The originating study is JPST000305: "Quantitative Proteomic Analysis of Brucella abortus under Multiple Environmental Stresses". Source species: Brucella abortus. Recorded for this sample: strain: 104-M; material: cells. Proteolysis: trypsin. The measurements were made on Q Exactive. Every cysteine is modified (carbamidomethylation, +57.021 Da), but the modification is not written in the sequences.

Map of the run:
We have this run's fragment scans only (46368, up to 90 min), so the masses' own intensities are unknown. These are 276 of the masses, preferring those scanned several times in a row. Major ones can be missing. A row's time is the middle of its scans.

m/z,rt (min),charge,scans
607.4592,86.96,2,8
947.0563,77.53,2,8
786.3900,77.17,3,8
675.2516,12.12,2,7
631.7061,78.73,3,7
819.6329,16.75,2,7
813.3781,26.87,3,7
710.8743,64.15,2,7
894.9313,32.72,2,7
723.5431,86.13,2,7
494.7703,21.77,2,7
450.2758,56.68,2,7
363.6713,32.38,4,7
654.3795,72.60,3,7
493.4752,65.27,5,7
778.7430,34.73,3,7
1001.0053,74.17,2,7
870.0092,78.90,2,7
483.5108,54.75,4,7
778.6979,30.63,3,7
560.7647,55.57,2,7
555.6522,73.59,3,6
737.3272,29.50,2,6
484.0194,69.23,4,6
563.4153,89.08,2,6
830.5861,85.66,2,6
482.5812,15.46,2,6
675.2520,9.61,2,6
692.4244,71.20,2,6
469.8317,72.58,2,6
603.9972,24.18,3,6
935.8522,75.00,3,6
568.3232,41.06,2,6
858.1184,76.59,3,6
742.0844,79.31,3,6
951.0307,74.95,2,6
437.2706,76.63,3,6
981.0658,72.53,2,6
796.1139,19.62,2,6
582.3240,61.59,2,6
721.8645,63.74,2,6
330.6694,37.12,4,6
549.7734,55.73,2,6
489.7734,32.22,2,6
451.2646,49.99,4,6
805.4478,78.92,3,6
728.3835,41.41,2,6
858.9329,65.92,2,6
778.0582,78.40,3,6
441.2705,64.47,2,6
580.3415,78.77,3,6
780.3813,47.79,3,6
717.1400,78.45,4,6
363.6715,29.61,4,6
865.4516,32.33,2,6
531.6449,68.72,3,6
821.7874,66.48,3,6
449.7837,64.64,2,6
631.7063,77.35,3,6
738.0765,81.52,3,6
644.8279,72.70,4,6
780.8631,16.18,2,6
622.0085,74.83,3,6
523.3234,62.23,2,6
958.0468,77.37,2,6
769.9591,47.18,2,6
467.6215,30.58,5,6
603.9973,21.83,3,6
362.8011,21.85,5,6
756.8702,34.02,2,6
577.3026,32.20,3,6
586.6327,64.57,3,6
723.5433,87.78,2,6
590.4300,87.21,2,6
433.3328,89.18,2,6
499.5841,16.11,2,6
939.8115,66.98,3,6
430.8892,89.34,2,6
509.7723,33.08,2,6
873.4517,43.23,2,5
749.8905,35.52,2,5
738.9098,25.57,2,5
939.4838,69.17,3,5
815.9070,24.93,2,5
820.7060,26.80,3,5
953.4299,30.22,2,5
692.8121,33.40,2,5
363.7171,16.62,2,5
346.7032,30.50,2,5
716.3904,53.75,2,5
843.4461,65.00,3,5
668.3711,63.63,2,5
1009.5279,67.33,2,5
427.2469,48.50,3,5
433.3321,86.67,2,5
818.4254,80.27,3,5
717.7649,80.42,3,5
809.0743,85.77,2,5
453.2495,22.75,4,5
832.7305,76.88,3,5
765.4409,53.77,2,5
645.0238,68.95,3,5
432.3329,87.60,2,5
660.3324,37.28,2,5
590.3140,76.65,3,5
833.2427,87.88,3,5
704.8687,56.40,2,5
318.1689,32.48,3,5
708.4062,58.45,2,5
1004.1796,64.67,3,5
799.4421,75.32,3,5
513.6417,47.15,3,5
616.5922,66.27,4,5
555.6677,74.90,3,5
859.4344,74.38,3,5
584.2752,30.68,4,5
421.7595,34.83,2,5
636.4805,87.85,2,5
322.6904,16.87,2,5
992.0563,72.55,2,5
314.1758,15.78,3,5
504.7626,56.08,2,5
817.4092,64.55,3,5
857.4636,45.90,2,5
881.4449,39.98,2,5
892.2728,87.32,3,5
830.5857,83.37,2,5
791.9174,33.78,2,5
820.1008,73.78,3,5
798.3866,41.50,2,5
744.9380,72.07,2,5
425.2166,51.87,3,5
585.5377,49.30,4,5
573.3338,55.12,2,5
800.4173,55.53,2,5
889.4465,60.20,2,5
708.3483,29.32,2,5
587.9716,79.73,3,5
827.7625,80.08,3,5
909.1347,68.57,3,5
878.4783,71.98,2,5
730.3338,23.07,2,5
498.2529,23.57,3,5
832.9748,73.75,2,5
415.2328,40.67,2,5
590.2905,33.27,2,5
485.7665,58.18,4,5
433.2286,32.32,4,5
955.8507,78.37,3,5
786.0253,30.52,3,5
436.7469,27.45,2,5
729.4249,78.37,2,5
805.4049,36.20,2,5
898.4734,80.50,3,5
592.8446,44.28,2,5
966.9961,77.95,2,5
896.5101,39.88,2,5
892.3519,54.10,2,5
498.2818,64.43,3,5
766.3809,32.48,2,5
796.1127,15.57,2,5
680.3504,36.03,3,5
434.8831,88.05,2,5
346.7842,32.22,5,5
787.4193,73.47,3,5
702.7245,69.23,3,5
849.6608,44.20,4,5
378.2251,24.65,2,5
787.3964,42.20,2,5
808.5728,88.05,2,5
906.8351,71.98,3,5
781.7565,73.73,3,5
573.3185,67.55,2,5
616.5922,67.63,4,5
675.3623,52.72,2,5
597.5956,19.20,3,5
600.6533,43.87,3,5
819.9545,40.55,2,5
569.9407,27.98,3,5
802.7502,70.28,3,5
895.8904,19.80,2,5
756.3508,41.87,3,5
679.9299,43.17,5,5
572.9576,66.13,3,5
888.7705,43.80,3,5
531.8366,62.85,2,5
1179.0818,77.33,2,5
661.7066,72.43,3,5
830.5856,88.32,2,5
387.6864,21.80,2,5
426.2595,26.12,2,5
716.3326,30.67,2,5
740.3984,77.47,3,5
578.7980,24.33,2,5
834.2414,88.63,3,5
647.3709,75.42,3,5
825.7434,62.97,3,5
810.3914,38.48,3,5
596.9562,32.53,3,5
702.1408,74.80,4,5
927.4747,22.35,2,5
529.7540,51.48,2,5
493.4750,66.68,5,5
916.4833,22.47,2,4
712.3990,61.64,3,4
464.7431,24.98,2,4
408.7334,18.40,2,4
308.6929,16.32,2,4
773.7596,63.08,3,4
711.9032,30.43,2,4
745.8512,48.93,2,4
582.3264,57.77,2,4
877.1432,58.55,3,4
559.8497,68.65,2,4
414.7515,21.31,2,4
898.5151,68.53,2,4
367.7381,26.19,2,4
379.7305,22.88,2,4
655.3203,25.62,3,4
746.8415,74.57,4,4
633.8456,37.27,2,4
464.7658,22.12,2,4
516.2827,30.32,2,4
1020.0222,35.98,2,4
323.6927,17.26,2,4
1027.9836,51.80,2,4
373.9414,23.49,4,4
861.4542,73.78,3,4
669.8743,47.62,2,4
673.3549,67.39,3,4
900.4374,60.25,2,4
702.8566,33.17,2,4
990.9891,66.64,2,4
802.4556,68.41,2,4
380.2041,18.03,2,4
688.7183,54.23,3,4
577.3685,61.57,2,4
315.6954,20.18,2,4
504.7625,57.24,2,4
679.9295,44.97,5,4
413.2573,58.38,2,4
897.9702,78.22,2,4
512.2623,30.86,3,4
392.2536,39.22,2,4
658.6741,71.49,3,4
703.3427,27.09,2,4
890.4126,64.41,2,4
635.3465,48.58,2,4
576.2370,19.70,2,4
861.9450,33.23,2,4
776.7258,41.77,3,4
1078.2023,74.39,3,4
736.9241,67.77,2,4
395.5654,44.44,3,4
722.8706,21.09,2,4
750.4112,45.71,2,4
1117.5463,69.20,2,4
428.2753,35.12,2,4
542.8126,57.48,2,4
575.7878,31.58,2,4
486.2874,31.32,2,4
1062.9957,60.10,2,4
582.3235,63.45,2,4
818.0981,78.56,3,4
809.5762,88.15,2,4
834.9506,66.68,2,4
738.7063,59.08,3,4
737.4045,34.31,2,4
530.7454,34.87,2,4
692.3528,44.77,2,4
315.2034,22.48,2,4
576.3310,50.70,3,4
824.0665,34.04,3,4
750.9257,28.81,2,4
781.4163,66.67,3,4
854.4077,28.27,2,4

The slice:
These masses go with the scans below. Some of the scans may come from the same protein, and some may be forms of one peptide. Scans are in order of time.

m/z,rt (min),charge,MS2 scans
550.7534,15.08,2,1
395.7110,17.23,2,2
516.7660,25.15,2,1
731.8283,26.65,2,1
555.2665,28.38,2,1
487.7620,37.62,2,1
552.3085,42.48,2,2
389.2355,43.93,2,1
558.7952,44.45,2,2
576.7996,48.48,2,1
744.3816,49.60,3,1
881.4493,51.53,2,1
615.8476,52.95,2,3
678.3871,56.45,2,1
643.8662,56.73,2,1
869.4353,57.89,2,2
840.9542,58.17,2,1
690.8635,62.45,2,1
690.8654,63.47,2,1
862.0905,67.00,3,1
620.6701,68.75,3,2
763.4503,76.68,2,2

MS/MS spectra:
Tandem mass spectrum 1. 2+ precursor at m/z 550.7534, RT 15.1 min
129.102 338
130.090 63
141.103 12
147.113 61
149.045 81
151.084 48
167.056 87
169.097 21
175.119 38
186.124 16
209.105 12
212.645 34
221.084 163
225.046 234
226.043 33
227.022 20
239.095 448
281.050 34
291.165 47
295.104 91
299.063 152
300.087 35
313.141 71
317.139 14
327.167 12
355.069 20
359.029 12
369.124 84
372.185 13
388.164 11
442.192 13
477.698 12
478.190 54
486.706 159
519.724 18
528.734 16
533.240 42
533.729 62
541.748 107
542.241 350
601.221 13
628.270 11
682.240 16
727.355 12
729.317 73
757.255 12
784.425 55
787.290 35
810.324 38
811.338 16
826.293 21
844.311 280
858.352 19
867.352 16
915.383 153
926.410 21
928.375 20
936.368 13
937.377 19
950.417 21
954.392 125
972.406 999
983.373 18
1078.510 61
Leading candidate: no peptide assigned

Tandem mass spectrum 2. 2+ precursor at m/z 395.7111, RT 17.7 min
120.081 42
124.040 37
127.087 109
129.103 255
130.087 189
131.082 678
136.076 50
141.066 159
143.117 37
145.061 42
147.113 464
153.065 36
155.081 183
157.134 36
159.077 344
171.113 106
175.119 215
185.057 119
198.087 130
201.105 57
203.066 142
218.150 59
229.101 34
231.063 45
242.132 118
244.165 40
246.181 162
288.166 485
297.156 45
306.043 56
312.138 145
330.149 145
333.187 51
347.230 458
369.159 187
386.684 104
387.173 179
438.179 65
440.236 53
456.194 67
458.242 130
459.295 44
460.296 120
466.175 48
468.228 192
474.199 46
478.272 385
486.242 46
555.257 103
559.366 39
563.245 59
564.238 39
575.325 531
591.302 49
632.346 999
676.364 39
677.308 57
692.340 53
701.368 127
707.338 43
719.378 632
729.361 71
Leading candidate: ASGPMTVK, probability 0.99
From: Translocation and assembly module TamB C-terminal domain-containing protein (BruAb1_0049, Q57FW7)
Peaks accounted for:
y1 147.113
y2 246.181
y3 347.230
y4 478.272
y5 575.325
y5++ 288.166
y6 632.346
y7 719.378
b2 159.077
y1-H2O 129.103
y1-NH3 130.087
y7-H2O 701.368
b2-H2O 141.066
b3-H2O 198.087
a2 131.082
GP-CO internal 127.087
SG internal 145.061
GP internal 155.081
PM-CO internal 201.105
PM internal 229.101
PMT-H2O internal 312.138
PMT internal 330.149
GPMT internal 387.173

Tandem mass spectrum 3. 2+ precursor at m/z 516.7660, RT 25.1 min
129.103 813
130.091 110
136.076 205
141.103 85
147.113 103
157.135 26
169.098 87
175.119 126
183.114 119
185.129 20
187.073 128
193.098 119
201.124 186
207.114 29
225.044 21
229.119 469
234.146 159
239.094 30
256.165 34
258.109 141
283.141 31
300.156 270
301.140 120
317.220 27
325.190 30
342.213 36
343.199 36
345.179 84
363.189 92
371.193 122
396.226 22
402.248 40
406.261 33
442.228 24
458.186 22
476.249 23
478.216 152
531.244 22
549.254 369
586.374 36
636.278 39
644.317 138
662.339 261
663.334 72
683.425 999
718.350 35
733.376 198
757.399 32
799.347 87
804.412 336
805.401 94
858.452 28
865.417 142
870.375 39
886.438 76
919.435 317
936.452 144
Leading candidate: IDAAIADESK, probability 0.99
From: Translocation and assembly module TamB C-terminal domain-containing protein (BruAb1_0049, Q57FW7)
Peaks accounted for:
y1 147.113
y2 234.146
y3 363.189
y4 478.216
y5 549.254
y6 662.339
y7 733.376
y8 804.412
y9 919.435
b2 229.119
b3 300.156
b4 371.193
y1-H2O 129.103
y3-H2O 345.179
y5-H2O 531.244
a2 201.124
a4 343.199
AI-CO internal 157.135
AI internal 185.129
DA internal 187.073
AAI internal 256.165
DAA internal 258.109

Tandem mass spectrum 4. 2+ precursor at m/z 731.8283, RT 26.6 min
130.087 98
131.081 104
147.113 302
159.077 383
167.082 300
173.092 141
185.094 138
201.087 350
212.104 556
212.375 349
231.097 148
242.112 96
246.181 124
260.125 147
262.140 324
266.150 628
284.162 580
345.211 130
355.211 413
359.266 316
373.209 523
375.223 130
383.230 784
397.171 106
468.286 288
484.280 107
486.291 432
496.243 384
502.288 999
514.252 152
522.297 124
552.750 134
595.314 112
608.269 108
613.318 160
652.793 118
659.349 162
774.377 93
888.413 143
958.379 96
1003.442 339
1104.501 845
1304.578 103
Leading candidate: ASAETDNDHFLDK, probability 0.99
From: Translocation and assembly module TamB C-terminal domain-containing protein (BruAb1_0049, Q57FW7)
Peaks accounted for:
y1 147.113
y2 262.140
y3 375.223
y4 522.297
y5 659.349
y6 774.377
y7 888.413
y8 1003.442
y9 1104.501
y9++ 552.750
y11 1304.578
y11++ 652.793
b2 159.077
y1-NH3 130.087
y10-H2O++ 608.269
b3-H2O 212.104
a2 131.081

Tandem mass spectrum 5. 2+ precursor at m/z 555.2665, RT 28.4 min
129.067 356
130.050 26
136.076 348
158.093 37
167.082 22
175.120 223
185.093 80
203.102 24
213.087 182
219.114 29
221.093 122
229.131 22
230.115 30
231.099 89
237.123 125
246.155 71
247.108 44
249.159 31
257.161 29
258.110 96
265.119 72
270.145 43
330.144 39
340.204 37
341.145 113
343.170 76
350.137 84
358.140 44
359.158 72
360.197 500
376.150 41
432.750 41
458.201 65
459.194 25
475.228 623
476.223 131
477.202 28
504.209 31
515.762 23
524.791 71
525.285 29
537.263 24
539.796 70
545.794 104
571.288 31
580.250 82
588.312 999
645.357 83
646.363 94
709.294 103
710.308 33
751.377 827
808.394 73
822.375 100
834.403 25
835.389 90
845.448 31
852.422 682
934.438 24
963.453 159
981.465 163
Leading candidate: GAETYIDNAR, probability 0.99
From: Translocation and assembly module TamB C-terminal domain-containing protein (BruAb1_0049, Q57FW7)
Peaks accounted for:
y1 175.120
y2 246.155
y3 360.197
y4 475.228
y5 588.312
y6 751.377
y7 852.422
y8 981.465
b2 129.067
b3 258.110
b4 359.158
y1-NH3 158.093
y2-NH3 229.131
y3-NH3 343.170
y4-NH3 458.201
y5-NH3 571.288
y8-H2O 963.453
b4-H2O 341.145
b5-H2O 504.209
a3 230.115
ET-CO internal 203.102
ET-H2O internal 213.087
ET internal 231.099
TY-CO internal 237.123
TY-H2O internal 247.108
TY internal 265.119
imm Y 136.076

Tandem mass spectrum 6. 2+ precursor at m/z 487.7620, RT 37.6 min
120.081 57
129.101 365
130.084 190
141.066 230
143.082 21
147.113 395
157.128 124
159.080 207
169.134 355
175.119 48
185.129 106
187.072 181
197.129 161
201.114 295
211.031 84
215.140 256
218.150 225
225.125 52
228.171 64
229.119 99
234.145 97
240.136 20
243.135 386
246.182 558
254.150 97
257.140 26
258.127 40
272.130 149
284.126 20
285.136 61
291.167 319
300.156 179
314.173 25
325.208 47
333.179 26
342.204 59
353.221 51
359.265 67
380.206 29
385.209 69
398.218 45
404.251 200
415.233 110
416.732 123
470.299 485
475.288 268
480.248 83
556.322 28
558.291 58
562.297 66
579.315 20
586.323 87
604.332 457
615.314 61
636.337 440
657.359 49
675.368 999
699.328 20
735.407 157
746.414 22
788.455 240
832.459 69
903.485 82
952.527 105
Leading candidate: ADIAEALGSK, probability 0.99
From: Translocation and assembly module TamB C-terminal domain-containing protein (BruAb1_0049, Q57FW7)
Peaks accounted for:
y1 147.113
y2 234.145
y3 291.167
y4 404.251
y5 475.288
y6 604.332
y7 675.368
y8 788.455
y9 903.485
b2 187.072
b3 300.156
y1-H2O 129.101
y6-H2O 586.323
y7-H2O 657.359
IAE internal 314.173
IAEA internal 385.209

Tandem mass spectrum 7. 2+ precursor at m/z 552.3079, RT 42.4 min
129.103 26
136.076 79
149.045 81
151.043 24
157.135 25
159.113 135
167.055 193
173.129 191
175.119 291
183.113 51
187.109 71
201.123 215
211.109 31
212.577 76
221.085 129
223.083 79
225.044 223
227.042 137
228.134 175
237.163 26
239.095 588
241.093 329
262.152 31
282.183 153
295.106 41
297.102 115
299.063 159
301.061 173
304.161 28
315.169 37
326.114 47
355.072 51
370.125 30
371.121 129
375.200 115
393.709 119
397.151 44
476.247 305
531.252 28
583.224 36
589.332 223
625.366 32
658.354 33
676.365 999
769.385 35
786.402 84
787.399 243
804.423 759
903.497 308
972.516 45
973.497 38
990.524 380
Leading candidate: LSVQSLTAER, probability 0.99
From: Translocation and assembly module TamB C-terminal domain-containing protein (BruAb1_0049, Q57FW7)
Peaks accounted for:
y1 175.119
y2 304.161
y3 375.200
y4 476.247
y5 589.332
y6 676.365
y7 804.423
y8 903.497
y9 990.524
b2 201.123
y6-H2O 658.354
y7-NH3 787.399
y7-H2O++ 393.709
y9-H2O 972.516
y9-NH3 973.497
b2-H2O 183.113
b3-H2O 282.183
a2 173.129
SV-CO internal 159.113
SV internal 187.109
VQ internal 228.134
SVQ internal 315.169

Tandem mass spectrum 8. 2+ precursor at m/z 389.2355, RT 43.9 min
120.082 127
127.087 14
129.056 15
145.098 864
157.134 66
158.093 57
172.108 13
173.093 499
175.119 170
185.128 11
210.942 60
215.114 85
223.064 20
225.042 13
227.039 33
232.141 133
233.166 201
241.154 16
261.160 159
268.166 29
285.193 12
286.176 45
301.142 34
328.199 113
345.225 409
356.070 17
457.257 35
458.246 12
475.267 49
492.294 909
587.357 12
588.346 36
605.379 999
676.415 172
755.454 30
Leading candidate: TALFLGR, probability 0.99
From: Translocation and assembly module TamB C-terminal domain-containing protein (BruAb1_0049, Q57FW7)
Peaks accounted for:
y1 175.119
y2 232.141
y3 345.225
y4 492.294
y5 605.379
y6 676.415
b2 173.093
b3 286.176
y1-NH3 158.093
y2-NH3 215.114
y3-NH3 328.199
y4-NH3 475.267
y5-NH3 588.346
b3-H2O 268.166
a2 145.098
AL-CO internal 157.134
AL internal 185.128
LF-CO internal 233.166
LF internal 261.160
imm F 120.082

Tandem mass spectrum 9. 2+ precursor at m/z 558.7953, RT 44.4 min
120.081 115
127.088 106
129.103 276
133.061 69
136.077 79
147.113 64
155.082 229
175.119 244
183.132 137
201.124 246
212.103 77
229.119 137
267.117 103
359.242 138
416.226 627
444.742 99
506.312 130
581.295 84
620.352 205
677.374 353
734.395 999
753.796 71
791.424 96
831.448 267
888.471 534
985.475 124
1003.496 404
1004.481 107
Leading candidate: LDGPGGNFALR, probability 0.99
From: Translocation and assembly module TamB C-terminal domain-containing protein (BruAb1_0049, Q57FW7)
Peaks accounted for:
y1 175.119
y3 359.242
y4 506.312
y5 620.352
y6 677.374
y7 734.395
y8 831.448
y8++ 416.226
y9 888.471
y9++ 444.742
y10 1003.496
b2 229.119
a2 201.124
GP-CO internal 127.088
GP internal 155.082
GPG internal 212.103
imm F 120.081

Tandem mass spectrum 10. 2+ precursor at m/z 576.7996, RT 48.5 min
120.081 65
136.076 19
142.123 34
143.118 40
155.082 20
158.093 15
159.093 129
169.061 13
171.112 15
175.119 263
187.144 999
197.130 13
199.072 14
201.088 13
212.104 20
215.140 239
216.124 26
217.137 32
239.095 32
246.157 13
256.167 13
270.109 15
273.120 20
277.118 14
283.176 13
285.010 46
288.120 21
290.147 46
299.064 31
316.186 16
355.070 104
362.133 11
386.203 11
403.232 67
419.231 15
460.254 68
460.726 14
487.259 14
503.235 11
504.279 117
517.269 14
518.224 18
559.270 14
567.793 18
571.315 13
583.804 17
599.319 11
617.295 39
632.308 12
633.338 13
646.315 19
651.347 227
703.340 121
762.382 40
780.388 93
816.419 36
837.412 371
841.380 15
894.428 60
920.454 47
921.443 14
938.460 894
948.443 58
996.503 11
Leading candidate: TLTGEFTLDR, probability 0.99
From: Translocation and assembly module TamB C-terminal domain-containing protein (BruAb1_0049, Q57FW7)
Peaks accounted for:
y1 175.119
y2 290.147
y3 403.232
y4 504.279
y5 651.347
y6 780.388
y7 837.412
y8 938.460
b2 215.140
b3 316.186
y1-NH3 158.093
y2-NH3 273.120
y3-NH3 386.203
y5-H2O 633.338
y6-H2O 762.382
y8-H2O 920.454
y8-H2O++ 460.726
y9-H2O++ 517.269
b2-H2O 197.130
a2 187.144
prec-H2O++ 567.793
TGE-H2O internal 270.109
EF internal 277.118
TGE internal 288.120
imm F 120.081

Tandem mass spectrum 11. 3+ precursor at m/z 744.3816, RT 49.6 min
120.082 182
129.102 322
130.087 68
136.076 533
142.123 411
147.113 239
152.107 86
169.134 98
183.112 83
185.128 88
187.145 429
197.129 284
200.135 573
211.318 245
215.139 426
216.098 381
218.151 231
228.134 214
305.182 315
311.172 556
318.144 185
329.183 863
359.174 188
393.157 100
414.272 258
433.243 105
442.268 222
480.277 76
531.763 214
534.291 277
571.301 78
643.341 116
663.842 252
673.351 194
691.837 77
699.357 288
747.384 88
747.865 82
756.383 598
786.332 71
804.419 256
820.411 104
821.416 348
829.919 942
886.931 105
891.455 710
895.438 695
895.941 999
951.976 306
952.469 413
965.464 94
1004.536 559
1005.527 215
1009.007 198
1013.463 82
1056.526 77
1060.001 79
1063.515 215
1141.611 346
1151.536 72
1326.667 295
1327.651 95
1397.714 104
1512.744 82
Leading candidate: LTNLMFNAGGAHLSGNVTQSAK, probability 0.99
From: Translocation and assembly module TamB C-terminal domain-containing protein (BruAb1_0049, Q57FW7)
Peaks accounted for:
y1 147.113
y2 218.151
y3 305.182
y4 433.243
y5 534.291
y8 804.419
y9 891.455
y10 1004.536
y11 1141.611
y11++ 571.301
y14 1326.667
y14++ 663.842
y15 1397.714
y15++ 699.357
y16++ 756.383
y17++ 829.919
y18++ 895.438
y19++ 951.976
y20++ 1009.007
b2 215.139
b3 329.183
b4 442.268
y1-H2O 129.102
y1-NH3 130.087
y16-H2O++ 747.384
y16-NH3++ 747.865
y17-NH3++ 821.416
y18-NH3++ 886.931
b2-H2O 197.129
b3-H2O 311.172
a2 187.145
a4 414.272
TN internal 216.098
NL internal 228.134
NLM internal 359.174
MFN internal 393.157
imm F 120.082
y18++ M+1 895.941

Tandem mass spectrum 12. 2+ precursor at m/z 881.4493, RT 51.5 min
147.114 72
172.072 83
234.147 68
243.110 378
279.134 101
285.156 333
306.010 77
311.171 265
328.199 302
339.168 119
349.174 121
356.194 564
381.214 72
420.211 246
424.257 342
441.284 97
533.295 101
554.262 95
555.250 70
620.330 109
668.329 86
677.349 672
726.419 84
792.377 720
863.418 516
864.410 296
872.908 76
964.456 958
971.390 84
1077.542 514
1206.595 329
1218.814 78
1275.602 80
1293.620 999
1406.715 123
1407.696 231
Leading candidate: IGNALSEITAN[Deamidated]GSLASDK, probability 0.99
From: Translocation and assembly module TamB C-terminal domain-containing protein (BruAb1_0049, Q57FW7)
Peaks accounted for:
y1 147.114
y3 349.174
y4 420.211
y5 533.295
y6 620.330
y7 677.349
y8 792.377
y9 863.418
y10 964.456
y11 1077.542
y12 1206.595
y13 1293.620
y14 1406.715
b3 285.156
b4 356.194
y13-H2O 1275.602
b4-NH3 339.168
b7-NH3 668.329
a4 328.199
GN internal 172.072
GNA internal 243.110

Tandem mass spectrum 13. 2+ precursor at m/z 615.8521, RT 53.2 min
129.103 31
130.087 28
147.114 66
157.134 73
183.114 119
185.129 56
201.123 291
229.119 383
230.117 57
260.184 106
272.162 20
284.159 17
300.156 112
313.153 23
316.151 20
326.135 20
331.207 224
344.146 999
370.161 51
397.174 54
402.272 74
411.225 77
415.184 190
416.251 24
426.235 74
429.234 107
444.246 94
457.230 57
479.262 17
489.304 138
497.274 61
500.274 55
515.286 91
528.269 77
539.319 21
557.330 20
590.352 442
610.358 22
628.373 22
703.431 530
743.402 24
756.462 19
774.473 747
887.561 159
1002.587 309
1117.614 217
Leading candidate: LDDLALTSAALK, probability 0.99
From: Translocation and assembly module TamB C-terminal domain-containing protein (BruAb1_0049, Q57FW7)
Peaks accounted for:
y1 147.114
y4 402.272
y5 489.304
y6 590.352
y7 703.431
y8 774.473
y9 887.561
y10 1002.587
y11 1117.614
b2 229.119
b3 344.146
b4 457.230
b5 528.269
y1-H2O 129.103
y1-NH3 130.087
y8-H2O 756.462
b3-H2O 326.135
a2 201.123
a3 316.151
a4 429.234
a5 500.274
LA-CO internal 157.134
LA internal 185.129
DLA internal 300.156
DDLA internal 415.184

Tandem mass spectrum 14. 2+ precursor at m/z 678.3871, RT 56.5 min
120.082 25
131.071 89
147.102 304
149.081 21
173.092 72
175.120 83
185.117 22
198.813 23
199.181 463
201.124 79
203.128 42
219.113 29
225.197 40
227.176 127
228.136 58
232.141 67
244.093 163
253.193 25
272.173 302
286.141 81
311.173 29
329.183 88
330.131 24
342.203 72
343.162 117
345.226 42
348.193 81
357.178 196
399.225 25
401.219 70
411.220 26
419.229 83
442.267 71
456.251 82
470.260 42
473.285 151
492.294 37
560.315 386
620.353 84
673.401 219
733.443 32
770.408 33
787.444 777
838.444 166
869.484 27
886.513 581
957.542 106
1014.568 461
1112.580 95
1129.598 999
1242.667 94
Leading candidate: ILDGAVNLSGALGR, probability 0.99
From: Translocation and assembly module TamB C-terminal domain-containing protein (BruAb1_0049, Q57FW7)
Peaks accounted for:
y1 175.120
y2 232.141
y3 345.226
y5 473.285
y6 560.315
y7 673.401
y8 787.444
y9 886.513
y10 957.542
y11 1014.568
y12 1129.598
b2 227.176
b3 342.203
b4 399.225
b5 470.260
y9-NH3 869.484
y12-NH3 1112.580
a2 199.181
a5 442.267
LS internal 201.124
NL internal 228.136
DGA internal 244.093
LDG internal 286.141
LSGA internal 329.183
DGAV internal 343.162
LDGA internal 357.178

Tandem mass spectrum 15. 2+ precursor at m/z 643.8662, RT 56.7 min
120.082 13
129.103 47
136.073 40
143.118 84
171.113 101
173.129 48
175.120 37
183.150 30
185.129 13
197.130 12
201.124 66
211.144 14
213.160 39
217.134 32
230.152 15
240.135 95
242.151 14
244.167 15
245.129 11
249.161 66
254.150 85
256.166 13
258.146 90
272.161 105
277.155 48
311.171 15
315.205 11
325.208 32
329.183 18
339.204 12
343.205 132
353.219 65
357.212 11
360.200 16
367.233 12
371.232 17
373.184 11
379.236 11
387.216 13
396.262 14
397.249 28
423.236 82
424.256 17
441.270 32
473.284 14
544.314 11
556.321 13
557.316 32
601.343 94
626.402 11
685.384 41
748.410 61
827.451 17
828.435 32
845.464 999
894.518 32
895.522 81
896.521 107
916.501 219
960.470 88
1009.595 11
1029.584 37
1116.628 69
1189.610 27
Leading candidate: VASLAPFGALANR, probability 0.99
From: Translocation and assembly module TamB C-terminal domain-containing protein (BruAb1_0049, Q57FW7)
Peaks accounted for:
y1 175.120
y3 360.200
y4 473.284
y6 601.343
y7 748.410
y8 845.464
y8++ 423.236
y9 916.501
y10 1029.584
y11 1116.628
b2 171.113
b3 258.146
b4 371.232
y8-NH3 828.435
b3-H2O 240.135
b4-H2O 353.219
b5-H2O 424.256
a2 143.118
a3 230.152
SL-CO internal 173.129
LA internal 185.129
SL internal 201.124
PF-CO internal 217.134
GAL internal 242.151
PF internal 245.129
ASL-H2O internal 254.150
ALA internal 256.166
ASL internal 272.161
imm F 120.082

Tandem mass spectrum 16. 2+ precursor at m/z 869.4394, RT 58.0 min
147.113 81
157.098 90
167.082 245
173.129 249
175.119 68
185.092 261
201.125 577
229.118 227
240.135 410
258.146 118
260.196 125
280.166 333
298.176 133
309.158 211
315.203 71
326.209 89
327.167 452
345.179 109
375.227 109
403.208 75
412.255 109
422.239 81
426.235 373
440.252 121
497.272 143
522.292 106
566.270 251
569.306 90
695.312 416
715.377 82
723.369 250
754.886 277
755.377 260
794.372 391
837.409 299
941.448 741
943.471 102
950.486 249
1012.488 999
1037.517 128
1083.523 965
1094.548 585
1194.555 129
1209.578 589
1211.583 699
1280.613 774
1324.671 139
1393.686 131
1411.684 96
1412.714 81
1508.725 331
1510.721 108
Leading candidate: GSLSLADGSLNSNFDIK, probability 0.99
From: Translocation and assembly module TamB C-terminal domain-containing protein (BruAb1_0049, Q57FW7)
Peaks accounted for:
y1 147.113
y2 260.196
y3 375.227
y4 522.292
y6 723.369
y7 837.409
y8 950.486
y9 1037.517
y10 1094.548
y11 1209.578
y12 1280.613
y13 1393.686
b3 258.146
b4 345.179
b3-H2O 240.135
b4-H2O 327.167
b5-H2O 440.252
Looks chimeric with: VEPSLQAAFVEYGGNR (2+), giving y1 175.119, b2 229.118, y4 403.208, y5 566.270, y6 695.312, y8 941.448, y9 1012.488, y10 1083.523, y11 1211.583, y12 1324.671

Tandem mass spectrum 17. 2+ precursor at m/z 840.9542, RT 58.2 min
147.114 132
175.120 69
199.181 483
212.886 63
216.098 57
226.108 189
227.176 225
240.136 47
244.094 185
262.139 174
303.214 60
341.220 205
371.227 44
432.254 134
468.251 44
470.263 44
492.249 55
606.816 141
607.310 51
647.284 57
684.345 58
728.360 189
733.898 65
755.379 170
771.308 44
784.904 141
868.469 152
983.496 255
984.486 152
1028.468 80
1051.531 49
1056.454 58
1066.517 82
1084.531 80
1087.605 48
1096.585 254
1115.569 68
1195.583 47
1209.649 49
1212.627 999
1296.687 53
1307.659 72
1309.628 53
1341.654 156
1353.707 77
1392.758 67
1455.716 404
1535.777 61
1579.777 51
Leading candidate: VDLGSLIDIAHDEKR, probability 0.99
From: Translocation and assembly module TamB C-terminal domain-containing protein (BruAb1_0049, Q57FW7)
Peaks accounted for:
y1 175.120
y2 303.214
y3 432.254
y5 684.345
y6 755.379
y7 868.469
y8 983.496
y8++ 492.249
y9 1096.585
y10 1209.649
y11 1296.687
y12 1353.707
y13++ 733.898
LGSL internal 371.227

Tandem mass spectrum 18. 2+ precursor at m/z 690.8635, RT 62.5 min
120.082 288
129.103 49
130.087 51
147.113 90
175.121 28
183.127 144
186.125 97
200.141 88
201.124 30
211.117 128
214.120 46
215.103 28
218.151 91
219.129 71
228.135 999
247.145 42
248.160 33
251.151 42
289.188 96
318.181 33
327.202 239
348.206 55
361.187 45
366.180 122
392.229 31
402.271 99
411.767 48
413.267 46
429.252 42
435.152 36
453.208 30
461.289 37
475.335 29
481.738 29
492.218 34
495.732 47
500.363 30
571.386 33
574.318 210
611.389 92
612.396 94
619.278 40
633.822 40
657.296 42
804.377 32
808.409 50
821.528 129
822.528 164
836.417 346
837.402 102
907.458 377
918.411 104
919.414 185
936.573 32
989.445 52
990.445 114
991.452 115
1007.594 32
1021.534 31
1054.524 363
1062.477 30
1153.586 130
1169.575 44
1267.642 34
Leading candidate: INVFAFN[Deamidated]GDIAAK, probability 0.98
From: Translocation and assembly module TamB C-terminal domain-containing protein (BruAb1_0049, Q57FW7)
Peaks accounted for:
y1 147.113
y2 218.151
y3 289.188
y4 402.271
y6 574.318
y8 836.417
y9 907.458
y10 1054.524
y11 1153.586
y12 1267.642
b2 228.135
b3 327.202
y1-H2O 129.103
y1-NH3 130.087
y2-NH3 201.124
a2 200.141
NV-CO internal 186.125
NV internal 214.120
VF internal 247.145
VFA internal 318.181
NVF internal 361.187
FAF internal 366.180
FN[Deamidated]GD internal 435.152
imm F 120.082

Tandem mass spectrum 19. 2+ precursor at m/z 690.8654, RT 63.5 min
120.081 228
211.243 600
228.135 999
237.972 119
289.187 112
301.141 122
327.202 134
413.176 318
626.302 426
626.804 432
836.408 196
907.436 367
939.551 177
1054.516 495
The same precursor as scan 18. Recurring here: scan 18's b2, b3, y3, y8 and y10.
Leading candidate: INVFAFN[Deamidated]GDIAAK, probability 0.80 / something unlisted, probability 0.20
From: Translocation and assembly module TamB C-terminal domain-containing protein (BruAb1_0049, Q57FW7), if the peptide is right
Peaks accounted for:
y3 289.187
y8 836.408
y9 907.436
y10 1054.516
b2 228.135
b3 327.202
imm F 120.081

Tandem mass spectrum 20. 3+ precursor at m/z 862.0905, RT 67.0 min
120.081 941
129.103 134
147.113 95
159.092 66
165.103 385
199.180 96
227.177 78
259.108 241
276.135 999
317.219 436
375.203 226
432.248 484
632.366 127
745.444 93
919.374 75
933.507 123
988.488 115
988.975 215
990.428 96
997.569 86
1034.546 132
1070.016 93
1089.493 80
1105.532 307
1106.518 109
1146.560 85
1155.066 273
Leading candidate: FQVAYGDRPTNDWTGMLSIN[Deamidated]GLK, probability 0.99
From: Translocation and assembly module TamB C-terminal domain-containing protein (BruAb1_0049, Q57FW7)
Peaks accounted for:
y1 147.113
y3 317.219
y4 432.248
y6 632.366
y7 745.444
y9 933.507
y10 1034.546
y18++ 988.488
y19++ 1070.016
y20++ 1105.532
y21++ 1155.066
b2 276.135
b3 375.203
y1-H2O 129.103
y21-NH3++ 1146.560
b2-NH3 259.108
imm F 120.081
imm W 159.092

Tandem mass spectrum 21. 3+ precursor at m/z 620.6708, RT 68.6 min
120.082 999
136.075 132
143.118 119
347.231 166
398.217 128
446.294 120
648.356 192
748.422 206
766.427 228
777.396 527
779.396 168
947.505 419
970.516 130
Leading candidate: LHFGPTIFGLESDVSLK, probability 0.99
From: Translocation and assembly module TamB C-terminal domain-containing protein (BruAb1_0049, Q57FW7)
Peaks accounted for:
y3 347.231
y4 446.294
y6 648.356
y7 777.396
y9 947.505
b3 398.217
b7 766.427
b9 970.516
b7-H2O 748.422
imm F 120.082

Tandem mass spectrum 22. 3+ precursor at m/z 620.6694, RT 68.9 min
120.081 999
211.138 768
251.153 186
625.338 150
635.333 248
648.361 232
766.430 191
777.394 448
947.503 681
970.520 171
The same precursor as scan 21 and at about the same time. Recurring here: that scan's b7, b9, y6, y7 and y9.
Leading candidate: LHFGPTIFGLESDVSLK, probability 0.90
From: Translocation and assembly module TamB C-terminal domain-containing protein (BruAb1_0049, Q57FW7)
Peaks accounted for:
y6 648.361
y7 777.394
y9 947.503
b2 251.153
b7 766.430
b9 970.520
b6-H2O 635.333
imm F 120.081

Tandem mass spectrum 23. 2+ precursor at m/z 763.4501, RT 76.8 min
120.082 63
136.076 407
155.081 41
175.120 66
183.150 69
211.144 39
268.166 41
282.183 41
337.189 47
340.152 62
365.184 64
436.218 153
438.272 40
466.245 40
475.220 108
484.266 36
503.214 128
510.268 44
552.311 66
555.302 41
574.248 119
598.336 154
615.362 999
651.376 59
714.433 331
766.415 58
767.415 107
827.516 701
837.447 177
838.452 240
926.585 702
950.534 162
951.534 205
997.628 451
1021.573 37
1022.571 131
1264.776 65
Leading candidate: FNGPIAVLVPPVFR, probability 0.99
From: Translocation and assembly module TamB C-terminal domain-containing protein (BruAb1_0049, Q57FW7)
Peaks accounted for:
y1 175.120
y5 615.362
y6 714.433
y7 827.516
y8 926.585
y9 997.628
y12 1264.776
y5-NH3 598.336
GP internal 155.081
PI-CO internal 183.150
PI internal 211.144
GPI internal 268.166
PIA internal 282.183
imm F 120.082

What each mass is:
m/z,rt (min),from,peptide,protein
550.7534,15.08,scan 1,no label,-
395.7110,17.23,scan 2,ASGPMTVK,Translocation and assembly module TamB C-terminal domain-containing protein (Q57FW7)
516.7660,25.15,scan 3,IDAAIADESK,Translocation and assembly module TamB C-terminal domain-containing protein (Q57FW7)
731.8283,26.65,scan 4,ASAETDNDHFLDK,Translocation and assembly module TamB C-terminal domain-containing protein (Q57FW7)
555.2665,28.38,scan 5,GAETYIDNAR,Translocation and assembly module TamB C-terminal domain-containing protein (Q57FW7)
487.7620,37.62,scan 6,ADIAEALGSK,Translocation and assembly module TamB C-terminal domain-containing protein (Q57FW7)
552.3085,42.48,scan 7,LSVQSLTAER,Translocation and assembly module TamB C-terminal domain-containing protein (Q57FW7)
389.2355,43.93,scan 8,TALFLGR,Translocation and assembly module TamB C-terminal domain-containing protein (Q57FW7)
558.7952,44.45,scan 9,LDGPGGNFALR,Translocation and assembly module TamB C-terminal domain-containing protein (Q57FW7)
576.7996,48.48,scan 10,TLTGEFTLDR,Translocation and assembly module TamB C-terminal domain-containing protein (Q57FW7)
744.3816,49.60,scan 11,LTNLMFNAGGAHLSGNVTQSAK,Translocation and assembly module TamB C-terminal domain-containing protein (Q57FW7)
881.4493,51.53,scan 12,IGNALSEITAN[Deamidated]GSLASDK,Translocation and assembly module TamB C-terminal domain-containing protein (Q57FW7)
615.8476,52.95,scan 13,LDDLALTSAALK,Translocation and assembly module TamB C-terminal domain-containing protein (Q57FW7)
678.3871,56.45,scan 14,ILDGAVNLSGALGR,Translocation and assembly module TamB C-terminal domain-containing protein (Q57FW7)
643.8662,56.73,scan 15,VASLAPFGALANR,Translocation and assembly module TamB C-terminal domain-containing protein (Q57FW7)
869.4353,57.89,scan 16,GSLSLADGSLNSNFDIK,Translocation and assembly module TamB C-terminal domain-containing protein (Q57FW7)
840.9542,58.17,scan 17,VDLGSLIDIAHDEKR,Translocation and assembly module TamB C-terminal domain-containing protein (Q57FW7)
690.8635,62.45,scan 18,INVFAFN[Deamidated]GDIAAK,Translocation and assembly module TamB C-terminal domain-containing protein (Q57FW7)
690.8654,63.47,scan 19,INVFAFN[Deamidated]GDIAAK (uncertain),"Translocation and assembly module TamB C-terminal domain-containing protein (Q57FW7), if the peptide is right"
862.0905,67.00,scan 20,FQVAYGDRPTNDWTGMLSIN[Deamidated]GLK,Translocation and assembly module TamB C-terminal domain-containing protein (Q57FW7)
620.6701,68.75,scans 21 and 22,LHFGPTIFGLESDVSLK,Translocation and assembly module TamB C-terminal domain-containing protein (Q57FW7)
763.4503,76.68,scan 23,FNGPIAVLVPPVFR,Translocation and assembly module TamB C-terminal domain-containing protein (Q57FW7)

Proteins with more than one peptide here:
- Scans 2, 3, 4, 5, 6, 7, 8, 9, 10, 11, 12, 13, 14, 15, 16, 17, 18, 20, 21, 22 and 23: 20 peptides of Translocation and assembly module TamB C-terminal domain-containing protein (BruAb1_0049, Q57FW7). These scans cover residues 116-132, 172-205, 207-217, 279-288, 303-316, 339-350, 353-365, 368-377, 386-418, 462-471, 506-531, 573-586, 598-615, 634-641 and 705-741 of its 1579 residues. Scan 19 may belong here too.